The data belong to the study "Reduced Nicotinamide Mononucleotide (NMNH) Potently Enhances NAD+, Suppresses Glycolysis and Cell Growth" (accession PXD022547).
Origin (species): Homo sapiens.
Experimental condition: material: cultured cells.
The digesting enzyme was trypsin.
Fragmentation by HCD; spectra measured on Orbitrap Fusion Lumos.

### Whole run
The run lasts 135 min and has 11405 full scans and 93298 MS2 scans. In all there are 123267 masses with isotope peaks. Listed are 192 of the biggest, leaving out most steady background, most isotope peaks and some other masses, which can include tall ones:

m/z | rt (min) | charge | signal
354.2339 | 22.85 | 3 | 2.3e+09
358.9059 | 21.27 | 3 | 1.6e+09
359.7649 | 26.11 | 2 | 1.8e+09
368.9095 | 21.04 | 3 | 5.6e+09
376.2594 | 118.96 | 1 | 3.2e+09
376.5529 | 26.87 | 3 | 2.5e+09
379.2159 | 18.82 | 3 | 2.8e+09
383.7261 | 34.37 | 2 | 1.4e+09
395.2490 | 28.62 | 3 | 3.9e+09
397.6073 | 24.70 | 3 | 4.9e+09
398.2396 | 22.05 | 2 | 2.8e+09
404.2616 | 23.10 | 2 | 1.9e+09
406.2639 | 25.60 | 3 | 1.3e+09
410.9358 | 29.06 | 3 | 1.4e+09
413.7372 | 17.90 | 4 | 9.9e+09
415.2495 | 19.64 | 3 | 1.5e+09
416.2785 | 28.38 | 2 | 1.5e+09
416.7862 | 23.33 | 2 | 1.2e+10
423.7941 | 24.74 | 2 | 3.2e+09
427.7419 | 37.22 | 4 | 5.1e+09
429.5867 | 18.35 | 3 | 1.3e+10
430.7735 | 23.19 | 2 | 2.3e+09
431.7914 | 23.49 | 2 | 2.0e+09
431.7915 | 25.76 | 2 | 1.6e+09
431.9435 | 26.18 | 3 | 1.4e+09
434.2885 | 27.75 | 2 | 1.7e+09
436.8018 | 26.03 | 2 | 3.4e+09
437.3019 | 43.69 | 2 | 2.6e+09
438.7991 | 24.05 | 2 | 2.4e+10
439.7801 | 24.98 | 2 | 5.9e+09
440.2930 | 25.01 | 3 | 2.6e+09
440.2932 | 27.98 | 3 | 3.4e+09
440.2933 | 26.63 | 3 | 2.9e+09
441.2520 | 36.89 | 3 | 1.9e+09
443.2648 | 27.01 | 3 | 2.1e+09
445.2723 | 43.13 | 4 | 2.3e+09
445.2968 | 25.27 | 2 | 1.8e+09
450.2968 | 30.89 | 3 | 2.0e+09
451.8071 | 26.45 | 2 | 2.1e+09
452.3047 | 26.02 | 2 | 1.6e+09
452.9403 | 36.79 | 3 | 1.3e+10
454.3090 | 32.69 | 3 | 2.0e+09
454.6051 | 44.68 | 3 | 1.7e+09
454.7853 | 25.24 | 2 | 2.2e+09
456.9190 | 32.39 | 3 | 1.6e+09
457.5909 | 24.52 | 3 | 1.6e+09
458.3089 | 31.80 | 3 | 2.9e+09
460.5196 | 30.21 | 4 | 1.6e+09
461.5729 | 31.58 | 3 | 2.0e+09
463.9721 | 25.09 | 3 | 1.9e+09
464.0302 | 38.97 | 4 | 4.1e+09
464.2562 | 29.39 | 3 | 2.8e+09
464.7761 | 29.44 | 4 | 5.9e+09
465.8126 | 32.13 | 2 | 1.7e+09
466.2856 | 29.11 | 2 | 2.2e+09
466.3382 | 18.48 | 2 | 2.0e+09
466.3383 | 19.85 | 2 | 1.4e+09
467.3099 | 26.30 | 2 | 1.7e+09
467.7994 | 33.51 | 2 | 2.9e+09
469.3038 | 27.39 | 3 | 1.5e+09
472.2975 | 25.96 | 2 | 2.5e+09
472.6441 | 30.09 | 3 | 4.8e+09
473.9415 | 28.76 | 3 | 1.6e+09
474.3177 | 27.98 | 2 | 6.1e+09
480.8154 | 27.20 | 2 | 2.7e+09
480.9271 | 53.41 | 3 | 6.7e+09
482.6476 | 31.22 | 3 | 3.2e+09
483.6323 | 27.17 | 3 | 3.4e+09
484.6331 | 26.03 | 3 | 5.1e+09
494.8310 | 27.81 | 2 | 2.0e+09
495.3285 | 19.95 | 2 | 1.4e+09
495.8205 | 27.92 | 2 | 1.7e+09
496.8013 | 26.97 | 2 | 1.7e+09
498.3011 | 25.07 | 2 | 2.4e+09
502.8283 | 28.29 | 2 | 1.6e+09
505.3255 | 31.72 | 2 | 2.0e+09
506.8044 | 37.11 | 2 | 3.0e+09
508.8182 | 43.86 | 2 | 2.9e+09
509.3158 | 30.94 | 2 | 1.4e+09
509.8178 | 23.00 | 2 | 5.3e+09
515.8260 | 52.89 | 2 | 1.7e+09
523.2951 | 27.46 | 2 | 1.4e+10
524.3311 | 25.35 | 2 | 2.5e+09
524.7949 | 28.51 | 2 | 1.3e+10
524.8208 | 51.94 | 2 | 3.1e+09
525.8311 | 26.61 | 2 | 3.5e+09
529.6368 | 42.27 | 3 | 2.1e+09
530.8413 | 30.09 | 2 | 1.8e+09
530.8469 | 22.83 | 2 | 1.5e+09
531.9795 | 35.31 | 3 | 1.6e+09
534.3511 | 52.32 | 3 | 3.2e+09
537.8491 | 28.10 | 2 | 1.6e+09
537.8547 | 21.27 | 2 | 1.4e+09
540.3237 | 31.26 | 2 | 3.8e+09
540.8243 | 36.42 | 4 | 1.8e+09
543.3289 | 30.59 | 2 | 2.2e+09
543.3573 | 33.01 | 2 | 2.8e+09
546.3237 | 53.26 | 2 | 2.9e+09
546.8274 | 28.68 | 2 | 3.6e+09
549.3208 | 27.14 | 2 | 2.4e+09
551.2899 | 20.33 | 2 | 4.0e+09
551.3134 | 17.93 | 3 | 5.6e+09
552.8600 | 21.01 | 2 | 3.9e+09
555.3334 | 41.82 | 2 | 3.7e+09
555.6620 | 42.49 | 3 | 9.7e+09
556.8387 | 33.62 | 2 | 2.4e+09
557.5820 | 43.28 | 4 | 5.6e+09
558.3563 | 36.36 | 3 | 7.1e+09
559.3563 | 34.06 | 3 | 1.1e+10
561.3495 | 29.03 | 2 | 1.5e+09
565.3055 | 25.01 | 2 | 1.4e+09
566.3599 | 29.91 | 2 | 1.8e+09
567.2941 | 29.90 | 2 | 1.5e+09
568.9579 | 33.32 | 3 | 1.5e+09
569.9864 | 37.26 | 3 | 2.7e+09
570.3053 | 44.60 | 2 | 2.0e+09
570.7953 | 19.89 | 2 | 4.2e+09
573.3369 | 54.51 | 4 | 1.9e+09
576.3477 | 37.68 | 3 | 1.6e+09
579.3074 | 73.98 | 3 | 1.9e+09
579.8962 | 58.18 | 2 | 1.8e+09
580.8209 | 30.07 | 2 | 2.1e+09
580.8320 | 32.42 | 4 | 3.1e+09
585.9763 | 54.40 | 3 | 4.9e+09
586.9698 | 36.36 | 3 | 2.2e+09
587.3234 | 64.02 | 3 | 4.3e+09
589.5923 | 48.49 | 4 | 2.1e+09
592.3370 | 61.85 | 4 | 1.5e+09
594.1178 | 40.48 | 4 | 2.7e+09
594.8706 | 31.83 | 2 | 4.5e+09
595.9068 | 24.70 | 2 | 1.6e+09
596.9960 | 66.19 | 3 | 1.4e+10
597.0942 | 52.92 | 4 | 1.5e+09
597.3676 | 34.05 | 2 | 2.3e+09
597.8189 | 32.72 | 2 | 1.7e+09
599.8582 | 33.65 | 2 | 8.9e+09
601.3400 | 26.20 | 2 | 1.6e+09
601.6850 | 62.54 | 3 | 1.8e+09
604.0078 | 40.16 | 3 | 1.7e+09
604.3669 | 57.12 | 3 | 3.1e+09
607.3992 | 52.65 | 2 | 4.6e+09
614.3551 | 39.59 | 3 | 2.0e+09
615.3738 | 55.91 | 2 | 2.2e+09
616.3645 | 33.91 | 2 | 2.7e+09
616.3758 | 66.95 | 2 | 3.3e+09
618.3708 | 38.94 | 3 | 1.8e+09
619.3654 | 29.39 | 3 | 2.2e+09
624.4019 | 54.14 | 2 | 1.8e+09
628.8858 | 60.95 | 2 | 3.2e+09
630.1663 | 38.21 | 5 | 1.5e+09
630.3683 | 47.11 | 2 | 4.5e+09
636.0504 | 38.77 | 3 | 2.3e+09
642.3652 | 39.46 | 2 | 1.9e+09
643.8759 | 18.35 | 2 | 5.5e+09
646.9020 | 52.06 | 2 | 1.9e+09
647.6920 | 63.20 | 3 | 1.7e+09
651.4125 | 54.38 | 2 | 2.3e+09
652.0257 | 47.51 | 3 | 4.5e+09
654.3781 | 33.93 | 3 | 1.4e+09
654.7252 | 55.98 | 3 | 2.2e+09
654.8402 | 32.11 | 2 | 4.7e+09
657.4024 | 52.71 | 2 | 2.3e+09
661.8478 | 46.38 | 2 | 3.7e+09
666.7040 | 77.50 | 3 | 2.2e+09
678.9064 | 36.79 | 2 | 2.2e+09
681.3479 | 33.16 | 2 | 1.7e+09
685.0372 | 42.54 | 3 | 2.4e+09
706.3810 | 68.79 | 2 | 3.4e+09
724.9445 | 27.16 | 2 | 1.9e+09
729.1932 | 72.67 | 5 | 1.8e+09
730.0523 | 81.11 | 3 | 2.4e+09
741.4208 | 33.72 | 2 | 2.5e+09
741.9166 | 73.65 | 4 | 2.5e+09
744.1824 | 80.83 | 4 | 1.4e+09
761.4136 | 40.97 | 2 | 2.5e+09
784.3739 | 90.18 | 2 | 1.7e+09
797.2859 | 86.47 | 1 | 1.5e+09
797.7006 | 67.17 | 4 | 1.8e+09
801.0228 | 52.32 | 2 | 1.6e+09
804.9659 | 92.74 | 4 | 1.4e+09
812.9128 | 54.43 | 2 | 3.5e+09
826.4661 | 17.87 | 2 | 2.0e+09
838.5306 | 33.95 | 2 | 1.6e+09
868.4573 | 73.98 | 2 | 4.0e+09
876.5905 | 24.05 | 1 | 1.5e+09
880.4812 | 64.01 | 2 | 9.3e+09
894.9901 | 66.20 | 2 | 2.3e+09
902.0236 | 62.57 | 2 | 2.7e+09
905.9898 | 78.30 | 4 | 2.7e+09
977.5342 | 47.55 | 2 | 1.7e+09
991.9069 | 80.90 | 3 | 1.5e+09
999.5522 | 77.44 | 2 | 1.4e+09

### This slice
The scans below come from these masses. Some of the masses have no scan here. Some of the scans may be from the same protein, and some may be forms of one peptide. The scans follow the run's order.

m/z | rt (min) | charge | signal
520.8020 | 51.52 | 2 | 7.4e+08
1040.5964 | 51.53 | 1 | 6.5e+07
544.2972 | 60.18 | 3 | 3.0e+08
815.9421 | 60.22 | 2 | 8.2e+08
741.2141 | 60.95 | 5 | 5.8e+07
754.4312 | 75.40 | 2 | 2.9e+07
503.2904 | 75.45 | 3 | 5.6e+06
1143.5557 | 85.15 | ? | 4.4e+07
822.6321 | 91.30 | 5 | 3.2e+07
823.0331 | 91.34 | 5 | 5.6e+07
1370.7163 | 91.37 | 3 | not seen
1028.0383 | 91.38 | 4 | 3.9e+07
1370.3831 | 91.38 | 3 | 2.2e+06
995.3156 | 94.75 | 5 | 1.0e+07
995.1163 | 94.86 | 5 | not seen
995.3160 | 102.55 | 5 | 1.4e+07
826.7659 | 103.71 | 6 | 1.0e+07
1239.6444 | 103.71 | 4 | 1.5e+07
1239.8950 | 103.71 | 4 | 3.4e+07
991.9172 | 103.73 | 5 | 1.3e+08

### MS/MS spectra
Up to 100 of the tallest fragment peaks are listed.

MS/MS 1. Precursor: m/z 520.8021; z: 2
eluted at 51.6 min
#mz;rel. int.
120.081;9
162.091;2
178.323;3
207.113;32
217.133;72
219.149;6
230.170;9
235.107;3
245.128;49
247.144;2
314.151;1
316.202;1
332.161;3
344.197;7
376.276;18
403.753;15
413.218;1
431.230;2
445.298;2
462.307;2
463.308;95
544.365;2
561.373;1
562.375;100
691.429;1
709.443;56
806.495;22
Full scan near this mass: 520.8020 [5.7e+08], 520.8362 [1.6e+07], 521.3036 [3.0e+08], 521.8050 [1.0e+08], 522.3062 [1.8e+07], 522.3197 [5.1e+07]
Peptide candidates: {"SFPFVSK(+229.16)": "99%"}
From: Carbamoyl-phosphate synthase [ammonia], mitochondrial (CPS1, P31327) (or a close relative)
What each peak is: imm F (120.081) | a2 (207.113) | internal-FP-CO (217.133) | internal-FV-CO (219.149) | tag ion (230.170) | b2 (235.107) | internal-FP (245.128) | internal-FV (247.144) | b3-H2O (314.151) | b3 (332.161) | internal-PFV (344.197) | y1 (376.276) | y5^2+ (403.753) | internal-PFVS (431.230) | y2-H2O (445.298) | y2 (463.308) | y3-H2O (544.365) | y3 (562.375) | y4-H2O (691.429) | y4 (709.443) | y5 (806.495)

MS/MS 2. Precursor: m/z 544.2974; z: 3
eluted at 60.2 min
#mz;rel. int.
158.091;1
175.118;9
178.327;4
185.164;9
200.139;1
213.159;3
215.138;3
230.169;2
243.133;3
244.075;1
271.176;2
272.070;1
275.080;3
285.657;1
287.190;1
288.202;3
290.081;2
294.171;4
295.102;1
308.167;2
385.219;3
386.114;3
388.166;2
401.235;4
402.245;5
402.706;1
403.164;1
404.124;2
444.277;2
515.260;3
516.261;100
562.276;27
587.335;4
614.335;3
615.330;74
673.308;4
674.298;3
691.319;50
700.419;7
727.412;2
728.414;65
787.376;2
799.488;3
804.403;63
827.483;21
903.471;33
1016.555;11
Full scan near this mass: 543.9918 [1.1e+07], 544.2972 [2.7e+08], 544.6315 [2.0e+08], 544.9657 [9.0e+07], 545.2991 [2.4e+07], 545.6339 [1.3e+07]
Peptide candidates: {"(+229.16)-GNDVLVIEC(+57.02)NLR": "99%"}
From: Carbamoyl-phosphate synthase [ammonia], mitochondrial (CPS1, P31327)
What each peak is: y1-NH3 (158.091) | y1 (175.118) | internal-VL-CO (185.164) | internal-VL (213.159) | internal-IE-CO (215.138) | tag ion (230.169) | internal-IE (243.133) | y2-NH3 (271.176) | internal-EC(+57.02)-H2O (272.070) | internal-C(+57.02)N (275.080) | b1 (287.190) | y2 (288.202) | internal-EC(+57.02) (290.081) | y3-NH3 (385.219) | internal-EC(+57.02)N-H2O (386.114) | internal-C(+57.02)NL (388.166) | b2 (401.235) | y3 (402.245) | y6^2+ (402.706) | internal-IEC(+57.02) (403.164) | internal-EC(+57.02)N (404.124) | b3 (516.261) | y4 (562.276) | a4 (587.335) | b4 (615.330) | y5-H2O (673.308) | y5-NH3 (674.298) | y5 (691.319) | a5 (700.419) | b5 (728.414) | y6-NH3 (787.376) | a6 (799.488) | y6 (804.403) | b6 (827.483) | y7 (903.471) | y8 (1016.555)

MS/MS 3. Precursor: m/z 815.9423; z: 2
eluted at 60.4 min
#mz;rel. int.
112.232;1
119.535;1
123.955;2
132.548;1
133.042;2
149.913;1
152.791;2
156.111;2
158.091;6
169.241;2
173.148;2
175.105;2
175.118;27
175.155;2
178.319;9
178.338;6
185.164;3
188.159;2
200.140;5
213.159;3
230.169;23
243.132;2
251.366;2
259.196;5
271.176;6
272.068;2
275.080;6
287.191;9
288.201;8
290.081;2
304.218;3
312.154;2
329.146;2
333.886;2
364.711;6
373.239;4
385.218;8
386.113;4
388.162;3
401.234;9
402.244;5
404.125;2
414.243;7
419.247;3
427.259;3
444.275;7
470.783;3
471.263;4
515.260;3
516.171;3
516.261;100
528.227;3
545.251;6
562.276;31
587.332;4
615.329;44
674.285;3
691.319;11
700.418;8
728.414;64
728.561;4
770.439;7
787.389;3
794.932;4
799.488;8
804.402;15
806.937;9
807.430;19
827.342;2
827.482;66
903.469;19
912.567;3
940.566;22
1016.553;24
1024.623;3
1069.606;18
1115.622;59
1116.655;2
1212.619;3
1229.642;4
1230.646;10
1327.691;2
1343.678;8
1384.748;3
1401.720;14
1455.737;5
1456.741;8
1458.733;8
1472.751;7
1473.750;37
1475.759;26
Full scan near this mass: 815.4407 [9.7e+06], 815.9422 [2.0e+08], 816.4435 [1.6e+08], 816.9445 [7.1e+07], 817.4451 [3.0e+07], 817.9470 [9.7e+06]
Same neutral mass as scan 2, at another charge and at about the same time. Recurring here: scan 2's y1, y2, y3, y4, y5, y6, y7 and y8.
Peptide candidates: {"(+229.16)-GNDVLVIEC(+57.02)NLR": "99%"}
From: Carbamoyl-phosphate synthase [ammonia], mitochondrial (CPS1, P31327)
What each peak is: imm C(cam) (133.042) | y1-NH3 (158.091) | y1 (175.118) | internal-VL-CO (185.164) | internal-VL (213.159) | tag ion (230.169) | internal-IE (243.132) | a1 (259.196) | y2-NH3 (271.176) | internal-EC(+57.02)-H2O (272.068) | internal-C(+57.02)N (275.080) | b1 (287.191) | y2 (288.201) | internal-EC(+57.02) (290.081) | internal-NDV (329.146) | a2 (373.239) | y3-NH3 (385.218) | internal-EC(+57.02)N-H2O (386.113) | internal-C(+57.02)NL (388.162) | b2 (401.234) | y3 (402.244) | internal-EC(+57.02)N (404.125) | b3 (516.261) | y4-NH3 (545.251) | y4 (562.276) | a4 (587.332) | b4 (615.329) | y5-NH3 (674.285) | y5 (691.319) | a5 (700.418) | b5 (728.414) | a6 (799.488) | y6 (804.402) | prec-H2O^2+ (806.937) | prec-NH3^2+ (807.430) | b6 (827.482) | y7 (903.469) | a7 (912.567) | b7 (940.566) | y8 (1016.553) | b8 (1069.606) | y9 (1115.622) | b9-NH3 (1212.619) | b9 (1229.642) | y10 (1230.646) | b10 (1343.678)

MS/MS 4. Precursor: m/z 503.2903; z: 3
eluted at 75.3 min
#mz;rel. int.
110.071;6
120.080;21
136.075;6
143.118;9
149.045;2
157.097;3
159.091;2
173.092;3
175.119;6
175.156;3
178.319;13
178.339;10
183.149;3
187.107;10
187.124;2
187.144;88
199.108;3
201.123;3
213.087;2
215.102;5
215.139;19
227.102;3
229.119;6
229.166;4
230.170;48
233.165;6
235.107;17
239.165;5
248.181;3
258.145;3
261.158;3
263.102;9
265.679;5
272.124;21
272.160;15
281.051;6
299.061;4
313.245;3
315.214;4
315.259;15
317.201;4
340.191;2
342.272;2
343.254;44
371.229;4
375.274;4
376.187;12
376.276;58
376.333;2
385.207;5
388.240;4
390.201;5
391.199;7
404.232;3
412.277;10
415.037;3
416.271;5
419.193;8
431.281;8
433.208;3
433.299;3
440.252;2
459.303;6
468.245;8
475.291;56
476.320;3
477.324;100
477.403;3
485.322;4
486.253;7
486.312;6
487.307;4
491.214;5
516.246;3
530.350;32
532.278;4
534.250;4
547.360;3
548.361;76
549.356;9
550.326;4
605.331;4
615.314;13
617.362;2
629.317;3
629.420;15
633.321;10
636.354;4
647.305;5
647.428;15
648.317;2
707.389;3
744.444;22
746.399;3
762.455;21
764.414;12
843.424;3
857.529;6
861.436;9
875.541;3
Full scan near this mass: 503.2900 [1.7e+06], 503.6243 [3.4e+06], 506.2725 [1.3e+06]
Peptide candidates: {"TLGVDFIDVATK(+229.16)": "99%"}
From: Carbamoyl-phosphate synthase [ammonia], mitochondrial (CPS1, P31327)
What each peak is: imm F (120.080) | internal-GV (157.097) | internal-AT (173.092) | internal-VD-CO (187.107) | a2 (187.144) | internal-ID-CO (201.123) | internal-VD (215.102) | b2 (215.139) | internal-ID (229.119) | tag ion (230.170) | internal-FI-CO (233.165) | internal-DF-CO (235.107) | y2^2+ (239.165) | internal-FI (261.158) | internal-DF (263.102) | y3-H2O^2+ (265.679) | internal-GVD (272.124) | b3 (272.160) | y4-H2O^2+ (315.214) | b4 (371.229) | internal-DFI (376.187) | y1 (376.276) | internal-LGVD (385.207) | internal-GVDF (419.193) | b5-H2O (468.245) | y2 (477.324) | b5 (486.253) | internal-DFID (491.214) | y3-H2O (530.350) | y3 (548.361) | a6 (605.331) | b6-H2O (615.314) | y4-H2O (629.420) | b6 (633.321) | y4 (647.428) | y5-H2O (744.444) | y5 (762.455) | b8-H2O (843.424) | y6-H2O (857.529) | b8 (861.436) | y6 (875.541)

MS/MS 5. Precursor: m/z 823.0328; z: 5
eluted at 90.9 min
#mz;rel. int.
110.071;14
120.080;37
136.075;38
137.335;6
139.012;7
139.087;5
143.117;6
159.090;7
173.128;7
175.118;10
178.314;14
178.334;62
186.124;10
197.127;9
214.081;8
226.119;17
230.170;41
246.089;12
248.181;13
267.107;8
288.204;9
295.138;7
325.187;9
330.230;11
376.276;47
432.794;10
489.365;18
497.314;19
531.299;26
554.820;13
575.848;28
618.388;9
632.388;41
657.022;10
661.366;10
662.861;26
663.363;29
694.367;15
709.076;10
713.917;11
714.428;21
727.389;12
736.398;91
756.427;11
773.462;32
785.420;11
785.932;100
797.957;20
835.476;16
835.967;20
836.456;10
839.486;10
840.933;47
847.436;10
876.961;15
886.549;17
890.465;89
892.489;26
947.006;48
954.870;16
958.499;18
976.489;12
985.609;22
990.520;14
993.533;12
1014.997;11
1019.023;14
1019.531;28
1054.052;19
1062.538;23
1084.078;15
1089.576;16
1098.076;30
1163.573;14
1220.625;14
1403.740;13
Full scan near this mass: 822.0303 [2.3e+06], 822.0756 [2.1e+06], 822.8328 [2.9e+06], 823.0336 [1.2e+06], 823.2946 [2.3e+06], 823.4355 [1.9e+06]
Peptide candidates: {"(+229.16)-SVDYPC(+57.02)LLRPSYVLSGSAMNVVFSEDEMK(+229.16)K(+229.16) isolated at M+2": "99%"}
From: Carbamoyl-phosphate synthase [ammonia], mitochondrial (CPS1, P31327)
What each peak is: imm F (120.080) | imm Y (136.075) | tag ion (230.170) | internal-MN (246.089) | y1 (376.276) | y3^2+ (432.794) | y4^2+ (497.314) | b3 (531.299) | y5^2+ (554.820) | y7^2+ (662.861) | y7^2+ 13C (663.363) | b4 (694.367) | y8-H2O^2+ (727.389) | y8^2+ (736.398) | y9^2+ (785.932) | y10^2+ (835.476) | b12^2+ (840.933) | b13^2+ (890.465) | y11^2+ (892.489) | b14^2+ (947.006) | b15^2+ (990.520) | y13^2+ (993.533) | b16^2+ (1019.023) | b16^2+ 13C (1019.531) | b17-NH3^2+ (1054.052) | b17^2+ (1062.538) | b18-NH3^2+ (1089.576) | b18^2+ (1098.076) | b19^2+ (1163.573) | b20^2+ (1220.625)

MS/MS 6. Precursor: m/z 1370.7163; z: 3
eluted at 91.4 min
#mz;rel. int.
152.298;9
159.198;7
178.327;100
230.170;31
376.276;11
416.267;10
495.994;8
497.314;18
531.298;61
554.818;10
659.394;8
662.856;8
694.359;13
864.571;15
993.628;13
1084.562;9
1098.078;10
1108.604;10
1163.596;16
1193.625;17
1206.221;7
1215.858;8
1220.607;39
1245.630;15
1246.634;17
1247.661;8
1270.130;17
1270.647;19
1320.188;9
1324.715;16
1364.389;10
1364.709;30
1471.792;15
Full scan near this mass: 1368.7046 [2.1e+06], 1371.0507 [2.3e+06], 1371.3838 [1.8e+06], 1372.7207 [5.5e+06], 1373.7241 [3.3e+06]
Peptide candidates: {"(+229.16)-SVDYPC(+57.02)LLRPSYVLSGSAMNVVFSEDEMK(+229.16)K(+229.16) isolated at M+1": "90%"}
From: Carbamoyl-phosphate synthase [ammonia], mitochondrial (CPS1, P31327)
What each peak is: tag ion (230.170) | y1 (376.276) | b2 (416.267) | y4^2+ (497.314) | b3 (531.298) | y5^2+ (554.818) | y7^2+ (662.856) | b4 (694.359) | y3 (864.571) | y4 (993.628) | b18^2+ (1098.078) | b19^2+ (1163.596) | y27^3+ (1193.625) | b20^2+ (1220.607) | b21^2+ (1270.130) | y7 (1324.715) | prec-H2O^3+ (1364.389) | prec-NH3^3+ (1364.709) | y8 (1471.792)

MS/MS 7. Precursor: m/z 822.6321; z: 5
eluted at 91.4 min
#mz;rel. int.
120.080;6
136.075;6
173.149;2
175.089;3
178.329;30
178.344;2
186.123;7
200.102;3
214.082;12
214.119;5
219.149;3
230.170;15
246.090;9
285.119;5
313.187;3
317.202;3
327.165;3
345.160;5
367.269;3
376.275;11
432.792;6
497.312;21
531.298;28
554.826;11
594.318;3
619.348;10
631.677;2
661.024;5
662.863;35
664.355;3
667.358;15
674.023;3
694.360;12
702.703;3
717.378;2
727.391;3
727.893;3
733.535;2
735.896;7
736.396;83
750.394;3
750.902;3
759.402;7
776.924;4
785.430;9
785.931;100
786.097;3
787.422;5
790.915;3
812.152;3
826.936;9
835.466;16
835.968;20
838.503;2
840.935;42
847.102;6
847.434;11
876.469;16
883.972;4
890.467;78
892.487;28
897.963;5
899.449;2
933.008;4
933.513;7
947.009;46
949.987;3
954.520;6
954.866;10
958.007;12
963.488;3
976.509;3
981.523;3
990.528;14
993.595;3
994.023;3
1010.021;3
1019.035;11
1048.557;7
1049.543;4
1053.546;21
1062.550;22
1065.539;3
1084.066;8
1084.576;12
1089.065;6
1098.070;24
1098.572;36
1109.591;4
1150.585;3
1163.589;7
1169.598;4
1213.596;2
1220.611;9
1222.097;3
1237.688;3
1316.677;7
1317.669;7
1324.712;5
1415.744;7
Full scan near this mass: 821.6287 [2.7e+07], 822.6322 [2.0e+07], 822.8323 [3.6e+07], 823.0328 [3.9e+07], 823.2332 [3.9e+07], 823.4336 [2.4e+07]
Peptide candidates: {"(+229.16)-SVDYPC(+57.02)LLRPSYVLSGSAMNVVFSEDEMK(+229.16)K(+229.16)": "99%"}
From: Carbamoyl-phosphate synthase [ammonia], mitochondrial (CPS1, P31327)
What each peak is: imm F (120.080) | imm Y (136.075) | internal-NV-CO (186.123) | internal-NV (214.119) | tag ion (230.170) | internal-MN (246.090) | internal-NVV (313.187) | b1 (317.202) | internal-MNV (345.160) | y2^2+ (367.269) | y1 (376.275) | y3^2+ (432.792) | y4^2+ (497.312) | b3 (531.298) | y5^2+ (554.826) | y6^2+ (619.348) | y7^2+ (662.863) | b9^2+ (667.358) | b4 (694.360) | y8-H2O^2+ (727.391) | y8-H2O^2+ 13C (727.893) | y2 (733.535) | y8^2+ (736.396) | b11-H2O^2+ (750.394) | b11-H2O^2+ 13C (750.902) | b11^2+ (759.402) | y9-H2O^2+ (776.924) | y9^2+ (785.931) | y10^2+ (835.466) | y10^2+ 13C (835.968) | b12^2+ (840.935) | y11-NH3^2+ (883.972) | b13^2+ (890.467) | y11^2+ (892.487) | b14^2+ (947.009) | y12^2+ (958.007) | b15-H2O^2+ (981.523) | b15^2+ (990.528) | b16^2+ (1019.035) | b17-H2O^2+ (1053.546) | b17^2+ (1062.550) | b18-H2O^2+ (1089.065) | b18^2+ (1098.070) | b18^2+ 13C (1098.572) | b19^2+ (1163.589) | b20^2+ (1220.611) | y6 (1237.688) | b9-NH3 (1316.677) | b9-NH3 13C (1317.669) | y7 (1324.712)

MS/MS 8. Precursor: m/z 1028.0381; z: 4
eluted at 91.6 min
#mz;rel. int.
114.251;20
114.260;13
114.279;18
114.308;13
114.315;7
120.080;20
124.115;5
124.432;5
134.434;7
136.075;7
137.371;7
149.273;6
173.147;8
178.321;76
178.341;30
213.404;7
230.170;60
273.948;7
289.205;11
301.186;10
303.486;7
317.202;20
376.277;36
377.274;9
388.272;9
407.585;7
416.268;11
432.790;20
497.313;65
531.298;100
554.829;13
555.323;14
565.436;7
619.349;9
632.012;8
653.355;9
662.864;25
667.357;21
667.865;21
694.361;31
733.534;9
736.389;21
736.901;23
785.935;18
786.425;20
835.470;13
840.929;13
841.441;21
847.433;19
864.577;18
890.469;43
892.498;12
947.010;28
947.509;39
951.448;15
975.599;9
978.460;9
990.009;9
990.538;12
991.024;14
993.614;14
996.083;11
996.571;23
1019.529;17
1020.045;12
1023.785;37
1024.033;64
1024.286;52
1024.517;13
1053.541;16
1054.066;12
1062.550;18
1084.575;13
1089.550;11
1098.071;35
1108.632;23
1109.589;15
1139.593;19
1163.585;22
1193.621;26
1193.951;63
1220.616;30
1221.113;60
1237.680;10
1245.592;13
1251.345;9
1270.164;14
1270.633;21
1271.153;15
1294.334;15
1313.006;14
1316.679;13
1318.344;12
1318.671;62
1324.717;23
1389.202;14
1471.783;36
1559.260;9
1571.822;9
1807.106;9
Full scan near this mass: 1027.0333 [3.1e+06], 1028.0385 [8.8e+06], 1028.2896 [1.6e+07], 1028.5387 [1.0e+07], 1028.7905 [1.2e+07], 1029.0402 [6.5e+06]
Same neutral mass as scan 7, at another charge and at about the same time. Shared peaks include scan 7's y6, y6^2+, y7, y7^2+, y8^2+, y9^2+, y10^2+ and y11^2+.
Peptide candidates: {"(+229.16)-SVDYPC(+57.02)LLRPSYVLSGSAMNVVFSEDEMK(+229.16)K(+229.16)": "99%"}
From: Carbamoyl-phosphate synthase [ammonia], mitochondrial (CPS1, P31327)
What each peak is: imm F (120.080) | imm Y (136.075) | tag ion (230.170) | a1 (289.205) | b1 (317.202) | y1 (376.277) | a2 (388.272) | b2 (416.268) | y3^2+ (432.790) | y4^2+ (497.313) | b3 (531.298) | y5^2+ (554.829) | y6^2+ (619.349) | y7^2+ (662.864) | b9^2+ (667.357) | b9^2+ 13C (667.865) | b4 (694.361) | y2 (733.534) | y8^2+ (736.389) | y9^2+ (785.935) | y10^2+ (835.470) | b12^2+ (840.929) | y3 (864.577) | b13^2+ (890.469) | y11^2+ (892.498) | b14^2+ (947.010) | b14^2+ 13C (947.509) | b6 (951.448) | y4-H2O (975.599) | b15^2+ (990.538) | y4 (993.614) | prec-NH3^4+ (1023.785) | prec-NH3^4+ 13C (1024.033) | prec-NH3^4+ 13C2 (1024.286) | b17-H2O^2+ (1053.541) | b17^2+ (1062.550) | b18-NH3^2+ (1089.550) | b18^2+ (1098.071) | y5 (1108.632) | b19^2+ (1163.585) | y27^3+ (1193.621) | y27^3+ 13C (1193.951) | b20^2+ (1220.616) | b20^2+ 13C (1221.113) | y6 (1237.680) | b21^2+ (1270.164) | b9-NH3 (1316.679) | y7 (1324.717) | y8 (1471.783)

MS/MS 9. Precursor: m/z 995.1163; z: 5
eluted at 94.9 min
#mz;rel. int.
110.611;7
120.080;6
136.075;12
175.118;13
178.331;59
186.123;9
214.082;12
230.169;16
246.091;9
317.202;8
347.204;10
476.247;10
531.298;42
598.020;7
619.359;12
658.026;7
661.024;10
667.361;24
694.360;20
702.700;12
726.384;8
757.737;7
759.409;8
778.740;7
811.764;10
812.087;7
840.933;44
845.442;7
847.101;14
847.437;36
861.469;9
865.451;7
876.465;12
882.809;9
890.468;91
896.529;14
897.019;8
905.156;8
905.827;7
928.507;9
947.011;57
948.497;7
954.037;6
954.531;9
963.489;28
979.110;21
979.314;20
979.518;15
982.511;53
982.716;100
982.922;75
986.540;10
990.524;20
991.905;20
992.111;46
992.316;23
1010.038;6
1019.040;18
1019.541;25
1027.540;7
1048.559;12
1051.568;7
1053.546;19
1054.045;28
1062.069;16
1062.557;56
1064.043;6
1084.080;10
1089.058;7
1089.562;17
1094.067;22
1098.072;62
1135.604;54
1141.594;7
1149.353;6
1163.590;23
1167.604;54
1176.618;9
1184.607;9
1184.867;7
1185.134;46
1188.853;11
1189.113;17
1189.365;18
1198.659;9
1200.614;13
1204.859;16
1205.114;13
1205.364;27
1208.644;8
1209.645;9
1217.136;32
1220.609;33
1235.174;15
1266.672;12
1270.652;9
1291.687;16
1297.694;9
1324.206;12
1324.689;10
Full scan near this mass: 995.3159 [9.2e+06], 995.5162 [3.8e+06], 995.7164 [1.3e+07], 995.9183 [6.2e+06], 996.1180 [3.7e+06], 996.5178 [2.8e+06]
Against scan 7, this peptide measures about 862.42 Da heavier. Recurring here: scan 7's b13^2+, b14^2+, b15^2+, b16^2+, b17^2+, b18^2+, b19^2+ and b20^2+. Shifted by that mass, divided by the ion's charge: scan 7's y7^2+ to 1094.067 (y14^2+ here), y8^2+ to 1167.604 (y15^2+ here), y9^2+ to 1217.136 (y16^2+ here), y10^2+ to 1266.672 (y17^2+ here).
Peptide candidates: {"(+229.16)-SVDYPC(+57.02)LLRPSYVLSGSAMNVVFSEDEM(+15.99)K(+229.16)K(+229.16)FLEEATR": "99%"}
From: Carbamoyl-phosphate synthase [ammonia], mitochondrial (CPS1, P31327)
What each peak is: imm F (120.080) | imm Y (136.075) | y1 (175.118) | tag ion (230.169) | internal-MN (246.091) | b1 (317.202) | y3 (347.204) | y4 (476.247) | b3 (531.298) | b9^2+ (667.361) | b4 (694.360) | b11^2+ (759.409) | y15^3+ (778.740) | y16^3+ (811.764) | b12^2+ (840.933) | y7-H2O (847.437) | y7 (865.451) | y18^3+ (882.809) | b13^2+ (890.468) | b14^2+ (947.011) | b15^2+ (990.524) | b16-H2O^2+ (1010.038) | b16^2+ (1019.040) | b16^2+ 13C (1019.541) | b17-H2O^2+ (1053.546) | b17-NH3^2+ (1054.045) | y14-CH4SO^2+ (1062.069) | b17^2+ (1062.557) | b18-H2O^2+ (1089.058) | b18-NH3^2+ (1089.562) | y14^2+ (1094.067) | b18^2+ (1098.072) | y15-CH4SO^2+ (1135.604) | b19^2+ (1163.590) | y15^2+ (1167.604) | y16-CH4SO^2+ (1185.134) | y16^2+ (1217.136) | b20^2+ (1220.609) | y17^2+ (1266.672)

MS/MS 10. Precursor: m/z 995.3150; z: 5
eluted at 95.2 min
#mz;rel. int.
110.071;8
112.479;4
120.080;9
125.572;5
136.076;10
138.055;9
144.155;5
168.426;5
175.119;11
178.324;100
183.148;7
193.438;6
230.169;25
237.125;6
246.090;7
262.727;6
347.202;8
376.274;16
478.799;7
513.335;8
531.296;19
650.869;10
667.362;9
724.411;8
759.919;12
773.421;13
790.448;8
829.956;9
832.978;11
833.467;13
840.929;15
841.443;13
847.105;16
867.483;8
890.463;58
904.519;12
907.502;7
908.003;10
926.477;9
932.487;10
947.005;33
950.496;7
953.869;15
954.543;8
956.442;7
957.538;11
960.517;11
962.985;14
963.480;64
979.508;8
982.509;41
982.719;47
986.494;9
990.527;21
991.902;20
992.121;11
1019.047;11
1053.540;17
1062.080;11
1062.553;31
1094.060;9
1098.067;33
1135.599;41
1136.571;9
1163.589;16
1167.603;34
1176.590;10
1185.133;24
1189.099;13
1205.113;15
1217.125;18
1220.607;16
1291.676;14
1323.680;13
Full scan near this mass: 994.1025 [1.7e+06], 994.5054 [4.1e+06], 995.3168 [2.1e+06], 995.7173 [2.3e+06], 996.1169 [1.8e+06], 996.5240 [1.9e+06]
Peptide candidates: {"(+229.16)-SVDYPC(+57.02)LLRPSYVLSGSAMNVVFSEDEM(+15.99)K(+229.16)K(+229.16)FLEEATR isolated at M+1": "90%"}
From: Carbamoyl-phosphate synthase [ammonia], mitochondrial (CPS1, P31327)
What each peak is: imm F (120.080) | imm Y (136.076) | y1 (175.119) | tag ion (230.169) | y3 (347.202) | b3 (531.296) | b9^2+ (667.362) | b12^2+ (840.929) | b13^2+ (890.463) | y19^3+ (926.477) | b14^2+ (947.005) | b15^2+ (990.527) | b16^2+ (1019.047) | b17-H2O^2+ (1053.540) | b17^2+ (1062.553) | y14^2+ (1094.060) | b18^2+ (1098.067) | y15-CH4SO^2+ (1135.599) | b19^2+ (1163.589) | y15^2+ (1167.603) | y16-CH4SO^2+ (1185.133) | y16^2+ (1217.125) | b20^2+ (1220.607) | y18^2+ (1323.680)

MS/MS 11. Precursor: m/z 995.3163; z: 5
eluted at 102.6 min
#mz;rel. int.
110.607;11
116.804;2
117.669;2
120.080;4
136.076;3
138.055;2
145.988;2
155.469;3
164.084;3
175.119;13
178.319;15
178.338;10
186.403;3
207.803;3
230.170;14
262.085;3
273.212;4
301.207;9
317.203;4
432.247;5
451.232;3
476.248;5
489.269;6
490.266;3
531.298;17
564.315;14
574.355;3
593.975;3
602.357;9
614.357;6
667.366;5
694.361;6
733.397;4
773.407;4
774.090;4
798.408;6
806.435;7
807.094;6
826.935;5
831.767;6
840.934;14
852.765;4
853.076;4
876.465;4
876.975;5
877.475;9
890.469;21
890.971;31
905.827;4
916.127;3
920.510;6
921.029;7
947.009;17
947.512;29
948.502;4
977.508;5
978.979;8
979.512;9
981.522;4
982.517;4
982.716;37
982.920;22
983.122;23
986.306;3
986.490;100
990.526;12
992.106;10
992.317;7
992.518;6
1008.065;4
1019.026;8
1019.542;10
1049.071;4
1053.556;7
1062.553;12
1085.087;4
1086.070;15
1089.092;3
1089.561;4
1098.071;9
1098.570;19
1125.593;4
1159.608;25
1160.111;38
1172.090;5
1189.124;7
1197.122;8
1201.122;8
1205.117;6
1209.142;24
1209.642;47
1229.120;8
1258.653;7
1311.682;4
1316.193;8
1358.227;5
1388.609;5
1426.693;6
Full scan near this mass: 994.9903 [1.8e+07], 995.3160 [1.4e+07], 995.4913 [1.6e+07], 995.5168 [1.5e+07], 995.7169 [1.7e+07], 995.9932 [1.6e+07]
Peptide candidates: {"(+229.16)-SVDYPC(+57.02)LLRPSYVLSGSAM(+15.99)NVVFSEDEMK(+229.16)K(+229.16)FLEEATR isolated at M+1": "95%"}
From: Carbamoyl-phosphate synthase [ammonia], mitochondrial (CPS1, P31327)
What each peak is: imm F (120.080) | imm Y (136.076) | y1 (175.119) | tag ion (230.170) | b1 (317.203) | y4 (476.248) | b3 (531.298) | b9^2+ (667.366) | b4 (694.361) | y15^3+ (773.407) | y16^3+ (806.435) | b12^2+ (840.934) | y18^3+ (877.475) | b13^2+ (890.469) | b13^2+ 13C (890.971) | b14^2+ (947.009) | b14^2+ 13C (947.512) | b15-H2O^2+ (981.522) | b15^2+ (990.526) | b16^2+ (1019.026) | b17-H2O^2+ (1053.556) | b17^2+ (1062.553) | y14^2+ (1086.070) | b18-NH3^2+ (1089.561) | b18^2+ (1098.071) | b18^2+ 13C (1098.570) | y15^2+ (1159.608) | y15^2+ 13C (1160.111) | y16^2+ (1209.142) | y16^2+ 13C (1209.642)

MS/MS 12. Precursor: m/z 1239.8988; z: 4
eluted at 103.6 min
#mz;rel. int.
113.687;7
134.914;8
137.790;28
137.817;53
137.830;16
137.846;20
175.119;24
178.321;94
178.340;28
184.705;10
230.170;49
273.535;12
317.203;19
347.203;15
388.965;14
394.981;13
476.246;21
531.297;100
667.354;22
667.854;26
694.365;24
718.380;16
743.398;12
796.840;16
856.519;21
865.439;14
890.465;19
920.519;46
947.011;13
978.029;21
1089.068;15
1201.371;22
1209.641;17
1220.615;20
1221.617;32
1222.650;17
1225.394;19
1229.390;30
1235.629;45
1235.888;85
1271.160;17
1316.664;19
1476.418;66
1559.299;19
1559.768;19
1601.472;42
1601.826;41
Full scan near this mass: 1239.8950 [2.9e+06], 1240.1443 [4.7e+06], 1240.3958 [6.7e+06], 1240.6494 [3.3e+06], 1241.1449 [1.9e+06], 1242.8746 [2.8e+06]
Peptide candidates: {"(+229.16)-SVDYPC(+57.02)LLRPSYVLSGSAMNVVFSEDEMK(+229.16)K(+229.16)FLEEATR isolated at M+1": "90%"}
From: Carbamoyl-phosphate synthase [ammonia], mitochondrial (CPS1, P31327)
What each peak is: y1 (175.119) | tag ion (230.170) | b1 (317.203) | y3 (347.203) | y4 (476.246) | b3 (531.297) | b9^2+ (667.354) | b9^2+ 13C (667.854) | b4 (694.365) | y6 (718.380) | y7 (865.439) | b13^2+ (890.465) | y11^2+ (920.519) | b14^2+ (947.011) | y12^2+ (978.029) | b18-H2O^2+ (1089.068) | b20^2+ (1220.615) | b9-NH3 (1316.664)

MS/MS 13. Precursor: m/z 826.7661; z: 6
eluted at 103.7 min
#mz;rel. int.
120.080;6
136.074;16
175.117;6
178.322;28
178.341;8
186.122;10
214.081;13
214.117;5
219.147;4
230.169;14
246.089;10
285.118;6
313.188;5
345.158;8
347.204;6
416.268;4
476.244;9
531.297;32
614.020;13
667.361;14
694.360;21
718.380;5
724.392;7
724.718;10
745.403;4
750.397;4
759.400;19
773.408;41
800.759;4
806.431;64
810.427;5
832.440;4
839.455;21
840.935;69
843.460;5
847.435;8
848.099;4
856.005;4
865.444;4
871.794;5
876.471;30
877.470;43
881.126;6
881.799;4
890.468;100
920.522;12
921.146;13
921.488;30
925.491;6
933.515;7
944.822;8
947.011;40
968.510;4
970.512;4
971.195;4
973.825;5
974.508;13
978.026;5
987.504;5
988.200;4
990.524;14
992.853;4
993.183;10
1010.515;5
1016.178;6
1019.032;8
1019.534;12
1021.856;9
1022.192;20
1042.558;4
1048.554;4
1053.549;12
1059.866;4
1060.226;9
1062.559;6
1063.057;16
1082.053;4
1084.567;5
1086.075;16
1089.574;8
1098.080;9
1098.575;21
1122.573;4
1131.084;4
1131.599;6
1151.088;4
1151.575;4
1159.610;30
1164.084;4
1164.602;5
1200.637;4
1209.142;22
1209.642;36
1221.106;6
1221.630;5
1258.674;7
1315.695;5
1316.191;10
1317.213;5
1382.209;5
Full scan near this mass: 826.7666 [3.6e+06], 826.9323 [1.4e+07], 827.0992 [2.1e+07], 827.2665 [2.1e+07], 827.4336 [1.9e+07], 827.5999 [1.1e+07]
Against scan 9, the neutral mass is about 15.99 Da lighter. Recurring here: that scan's b15^2+, b16^2+, b17^2+, b18^2+, y1, y3, y4 and y7. Moved by the same mass, divided by the ion's charge: that scan's y14^2+ to 1086.075, y15^2+ to 1159.610, y15^3+ to 773.408, y16^2+ to 1209.142, y16^3+ to 806.431.
Peptide candidates: {"(+229.16)-SVDYPC(+57.02)LLRPSYVLSGSAMNVVFSEDEMK(+229.16)K(+229.16)FLEEATR": "99%"}
From: Carbamoyl-phosphate synthase [ammonia], mitochondrial (CPS1, P31327)
What each peak is: imm F (120.080) | imm Y (136.074) | y1 (175.117) | internal-NV-CO (186.122) | internal-NV (214.117) | tag ion (230.169) | internal-MN (246.089) | internal-NVV (313.188) | internal-MNV (345.158) | y3 (347.204) | b2 (416.268) | y4 (476.244) | b3 (531.297) | y11^3+ (614.020) | b9^2+ (667.361) | b4 (694.360) | y6 (718.380) | y14^3+ (724.392) | b11-H2O^2+ (750.397) | b11^2+ (759.400) | y15^3+ (773.408) | y16^3+ (806.431) | y17^3+ (839.455) | b12^2+ (840.935) | y7-H2O (847.435) | y10^2+ (856.005) | y7 (865.444) | y18^3+ (877.470) | b13^2+ (890.468) | y11^2+ (920.522) | y19^3+ (921.146) | y19^3+ 13C (921.488) | y20^3+ (944.822) | b14^2+ (947.011) | y12^2+ (978.026) | b15^2+ (990.524) | y22^3+ (992.853) | y22^3+ 13C (993.183) | b16-NH3^2+ (1010.515) | b16^2+ (1019.032) | b16^2+ 13C (1019.534) | y23^3+ (1021.856) | y23^3+ 13C (1022.192) | y13^2+ (1042.558) | b17-H2O^2+ (1053.549) | b17^2+ (1062.559) | y14^2+ (1086.075) | b18^2+ (1098.080) | b18^2+ 13C (1098.575) | y15-NH3^2+ (1151.088) | y15^2+ (1159.610) | y16-NH3^2+ (1200.637) | y16^2+ (1209.142) | y16^2+ 13C (1209.642) | y17^2+ (1258.674) | y18^2+ (1315.695) | y18^2+ 13C (1316.191)

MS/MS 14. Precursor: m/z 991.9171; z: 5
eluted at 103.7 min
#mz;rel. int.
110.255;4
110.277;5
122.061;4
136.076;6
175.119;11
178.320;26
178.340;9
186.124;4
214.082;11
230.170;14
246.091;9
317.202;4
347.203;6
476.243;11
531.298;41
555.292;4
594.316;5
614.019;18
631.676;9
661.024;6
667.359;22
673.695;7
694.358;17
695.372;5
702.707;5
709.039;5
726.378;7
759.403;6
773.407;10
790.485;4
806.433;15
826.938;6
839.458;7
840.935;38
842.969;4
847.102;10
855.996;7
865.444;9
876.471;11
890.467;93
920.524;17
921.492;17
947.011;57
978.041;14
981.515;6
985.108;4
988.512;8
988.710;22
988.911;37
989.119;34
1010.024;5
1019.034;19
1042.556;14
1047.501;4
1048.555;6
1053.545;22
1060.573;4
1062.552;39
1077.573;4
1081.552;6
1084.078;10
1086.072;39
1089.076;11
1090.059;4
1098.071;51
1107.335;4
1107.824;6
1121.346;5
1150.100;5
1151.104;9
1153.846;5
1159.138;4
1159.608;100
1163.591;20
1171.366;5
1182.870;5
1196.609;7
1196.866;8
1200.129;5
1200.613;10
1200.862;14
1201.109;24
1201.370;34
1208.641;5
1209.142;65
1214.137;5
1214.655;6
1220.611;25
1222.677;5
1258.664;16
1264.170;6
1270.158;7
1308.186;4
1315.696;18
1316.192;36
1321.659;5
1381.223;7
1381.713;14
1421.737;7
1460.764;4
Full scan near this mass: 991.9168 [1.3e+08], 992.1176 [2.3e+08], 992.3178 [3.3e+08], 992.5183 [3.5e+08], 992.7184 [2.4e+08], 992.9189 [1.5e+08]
The same neutral mass as scan 13, in a different charge state and at about the same time. Shared peaks include that scan's y14^2+, y15^2+, y15^3+, y16^2+, y16^3+, y17^2+, y17^3+ and y18^2+.
Peptide candidates: {"(+229.16)-SVDYPC(+57.02)LLRPSYVLSGSAMNVVFSEDEMK(+229.16)K(+229.16)FLEEATR": "99%"}
From: Carbamoyl-phosphate synthase [ammonia], mitochondrial (CPS1, P31327)
What each peak is: imm Y (136.076) | y1 (175.119) | tag ion (230.170) | internal-MN (246.091) | b1 (317.202) | y3 (347.203) | y4 (476.243) | b3 (531.298) | y11^3+ (614.019) | b9^2+ (667.359) | b4 (694.358) | y13^3+ (695.372) | b11^2+ (759.403) | y15^3+ (773.407) | y9^2+ (790.485) | y16^3+ (806.433) | y17^3+ (839.458) | b12^2+ (840.935) | y10^2+ (855.996) | y7 (865.444) | b13^2+ (890.467) | y11^2+ (920.524) | b14^2+ (947.011) | y12^2+ (978.041) | b15-H2O^2+ (981.515) | prec-NH3^5+ (988.512) | prec-NH3^5+ 13C (988.710) | prec-NH3^5+ 13C2 (988.911) | prec-NH3^5+ 13C3 (989.119) | b16-H2O^2+ (1010.024) | b16^2+ (1019.034) | y13^2+ (1042.556) | b17-H2O^2+ (1053.545) | b17^2+ (1062.552) | y14^2+ (1086.072) | b18-H2O^2+ (1089.076) | b18^2+ (1098.071) | y15-NH3^2+ (1151.104) | y15^2+ (1159.608) | b19^2+ (1163.591) | y16-H2O^2+ (1200.129) | y16^2+ (1209.142) | b20^2+ (1220.611) | y17^2+ (1258.664) | b21^2+ (1270.158) | y18^2+ (1315.696) | y18^2+ 13C (1316.192) | y19^2+ (1381.223) | y19^2+ 13C (1381.713)

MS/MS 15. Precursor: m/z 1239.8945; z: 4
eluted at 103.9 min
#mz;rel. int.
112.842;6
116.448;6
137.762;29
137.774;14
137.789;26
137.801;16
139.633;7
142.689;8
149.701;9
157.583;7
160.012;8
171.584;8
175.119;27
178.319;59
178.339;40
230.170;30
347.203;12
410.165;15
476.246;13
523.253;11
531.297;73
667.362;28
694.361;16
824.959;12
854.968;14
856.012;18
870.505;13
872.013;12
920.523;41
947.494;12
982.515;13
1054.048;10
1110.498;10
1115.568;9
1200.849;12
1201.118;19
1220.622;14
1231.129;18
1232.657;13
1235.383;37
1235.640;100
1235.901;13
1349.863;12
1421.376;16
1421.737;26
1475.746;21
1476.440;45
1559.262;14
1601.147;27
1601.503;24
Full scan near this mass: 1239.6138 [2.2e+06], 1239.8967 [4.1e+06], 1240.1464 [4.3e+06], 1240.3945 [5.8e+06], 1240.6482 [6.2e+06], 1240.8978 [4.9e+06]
Peptide candidates: {"(+229.16)-SVDYPC(+57.02)LLRPSYVLSGSAMNVVFSEDEMK(+229.16)K(+229.16)FLEEATR isolated at M+1": "85%", "anything else": "15%"}
From: Carbamoyl-phosphate synthase [ammonia], mitochondrial (CPS1, P31327)
What each peak is: y1 (175.119) | tag ion (230.170) | y3 (347.203) | y4 (476.246) | b3 (531.297) | b9^2+ (667.362) | b4 (694.361) | y11^2+ (920.523) | b17-NH3^2+ (1054.048) | b20^2+ (1220.622) | prec-NH3^4+ (1235.383) | prec-NH3^4+ 13C (1235.640) | prec-NH3^4+ 13C2 (1235.901)

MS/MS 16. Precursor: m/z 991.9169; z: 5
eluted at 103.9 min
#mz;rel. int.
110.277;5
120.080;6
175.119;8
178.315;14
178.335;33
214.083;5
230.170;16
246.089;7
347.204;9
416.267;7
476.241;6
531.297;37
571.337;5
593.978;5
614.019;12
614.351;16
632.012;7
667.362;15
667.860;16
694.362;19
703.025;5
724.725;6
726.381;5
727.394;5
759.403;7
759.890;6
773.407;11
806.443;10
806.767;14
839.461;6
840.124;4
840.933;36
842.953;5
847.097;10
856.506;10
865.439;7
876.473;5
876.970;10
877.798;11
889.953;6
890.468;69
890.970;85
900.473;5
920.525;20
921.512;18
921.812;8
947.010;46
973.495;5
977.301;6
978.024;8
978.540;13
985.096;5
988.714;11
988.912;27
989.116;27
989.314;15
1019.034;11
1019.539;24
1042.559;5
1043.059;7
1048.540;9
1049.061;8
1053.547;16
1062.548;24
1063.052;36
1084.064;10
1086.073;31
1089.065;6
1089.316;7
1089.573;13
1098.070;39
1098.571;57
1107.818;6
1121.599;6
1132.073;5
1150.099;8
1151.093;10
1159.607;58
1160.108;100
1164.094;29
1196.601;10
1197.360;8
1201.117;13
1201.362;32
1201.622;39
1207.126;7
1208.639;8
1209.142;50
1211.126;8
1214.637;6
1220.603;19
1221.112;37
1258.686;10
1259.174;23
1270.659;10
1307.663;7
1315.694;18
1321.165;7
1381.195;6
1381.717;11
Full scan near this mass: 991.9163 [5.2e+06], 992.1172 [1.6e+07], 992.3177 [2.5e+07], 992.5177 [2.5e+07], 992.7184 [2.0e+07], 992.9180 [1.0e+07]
Same precursor as scan 14 and at about the same time. Recurring here: scan 14's y13^2+, y14^2+, y15^2+, y15^3+, y16^2+, y17^2+, y17^3+ and y18^2+.
Peptide candidates: {"(+229.16)-SVDYPC(+57.02)LLRPSYVLSGSAMNVVFSEDEMK(+229.16)K(+229.16)FLEEATR": "99%"}
From: Carbamoyl-phosphate synthase [ammonia], mitochondrial (CPS1, P31327)
What each peak is: imm F (120.080) | y1 (175.119) | tag ion (230.170) | y3 (347.204) | b2 (416.267) | y4 (476.241) | b3 (531.297) | y11^3+ (614.019) | y11^3+ 13C (614.351) | b9^2+ (667.362) | b9^2+ 13C (667.860) | b4 (694.362) | b11^2+ (759.403) | y15^3+ (773.407) | y17^3+ (839.461) | b12^2+ (840.933) | y7 (865.439) | b13^2+ (890.468) | b13^2+ 13C (890.970) | y11^2+ (920.525) | b14^2+ (947.010) | y12^2+ (978.024) | b16^2+ (1019.034) | b16^2+ 13C (1019.539) | y13^2+ (1042.559) | y13^2+ 13C (1043.059) | b17-H2O^2+ (1053.547) | b17^2+ (1062.548) | b17^2+ 13C (1063.052) | y14^2+ (1086.073) | b18-H2O^2+ (1089.065) | b18-H2O^2+ 13C (1089.573) | b18^2+ (1098.070) | b18^2+ 13C (1098.571) | y15-NH3^2+ (1151.093) | y15^2+ (1159.607) | y15^2+ 13C (1160.108) | y16^2+ (1209.142) | b20^2+ (1220.603) | b20^2+ 13C (1221.112) | y17^2+ (1258.686) | y18^2+ (1315.694)

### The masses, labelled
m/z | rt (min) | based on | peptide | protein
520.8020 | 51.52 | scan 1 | SFPFVSK(+229.16) | CPS1 (or a close relative)
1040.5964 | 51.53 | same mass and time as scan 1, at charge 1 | SFPFVSK(+229.16) | CPS1 (or a close relative)
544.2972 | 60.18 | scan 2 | (+229.16)-GNDVLVIEC(+57.02)NLR | CPS1
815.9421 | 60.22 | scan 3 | (+229.16)-GNDVLVIEC(+57.02)NLR | CPS1
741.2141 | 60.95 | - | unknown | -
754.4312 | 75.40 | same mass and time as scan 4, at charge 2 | TLGVDFIDVATK(+229.16) | CPS1
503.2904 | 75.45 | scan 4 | TLGVDFIDVATK(+229.16) | CPS1
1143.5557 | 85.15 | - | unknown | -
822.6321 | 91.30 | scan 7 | (+229.16)-SVDYPC(+57.02)LLRPSYVLSGSAMNVVFSEDEMK(+229.16)K(+229.16) | CPS1
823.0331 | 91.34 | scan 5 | (+229.16)-SVDYPC(+57.02)LLRPSYVLSGSAMNVVFSEDEMK(+229.16)K(+229.16) isolated at M+2 | CPS1
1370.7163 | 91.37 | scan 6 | (+229.16)-SVDYPC(+57.02)LLRPSYVLSGSAMNVVFSEDEMK(+229.16)K(+229.16) isolated at M+1 | CPS1
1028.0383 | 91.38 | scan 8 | (+229.16)-SVDYPC(+57.02)LLRPSYVLSGSAMNVVFSEDEMK(+229.16)K(+229.16) | CPS1
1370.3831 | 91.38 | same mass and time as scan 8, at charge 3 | (+229.16)-SVDYPC(+57.02)LLRPSYVLSGSAMNVVFSEDEMK(+229.16)K(+229.16) | CPS1
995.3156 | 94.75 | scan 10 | (+229.16)-SVDYPC(+57.02)LLRPSYVLSGSAMNVVFSEDEM(+15.99)K(+229.16)K(+229.16)FLEEATR isolated at M+1 | CPS1
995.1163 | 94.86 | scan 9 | (+229.16)-SVDYPC(+57.02)LLRPSYVLSGSAMNVVFSEDEM(+15.99)K(+229.16)K(+229.16)FLEEATR | CPS1
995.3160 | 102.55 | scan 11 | (+229.16)-SVDYPC(+57.02)LLRPSYVLSGSAM(+15.99)NVVFSEDEMK(+229.16)K(+229.16)FLEEATR isolated at M+1 | CPS1
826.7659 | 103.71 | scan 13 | (+229.16)-SVDYPC(+57.02)LLRPSYVLSGSAMNVVFSEDEMK(+229.16)K(+229.16)FLEEATR | CPS1
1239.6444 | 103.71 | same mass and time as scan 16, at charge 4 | (+229.16)-SVDYPC(+57.02)LLRPSYVLSGSAMNVVFSEDEMK(+229.16)K(+229.16)FLEEATR | CPS1
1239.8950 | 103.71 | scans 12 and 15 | (+229.16)-SVDYPC(+57.02)LLRPSYVLSGSAMNVVFSEDEMK(+229.16)K(+229.16)FLEEATR isolated at M+1 | CPS1
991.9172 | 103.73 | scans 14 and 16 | (+229.16)-SVDYPC(+57.02)LLRPSYVLSGSAMNVVFSEDEMK(+229.16)K(+229.16)FLEEATR | CPS1

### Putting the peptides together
- Scans 1, 2, 3, 4, 5, 6, 7, 8, 9, 10, 11, 12, 13, 14, 15 and 16: 5 peptides of Carbamoyl-phosphate synthase [ammonia], mitochondrial (CPS1, P31327). These scans cover residues 1121-1157, 1248-1259 and 1263-1281 of its 1500 residues. 1 of the peptides could also come from a close relative.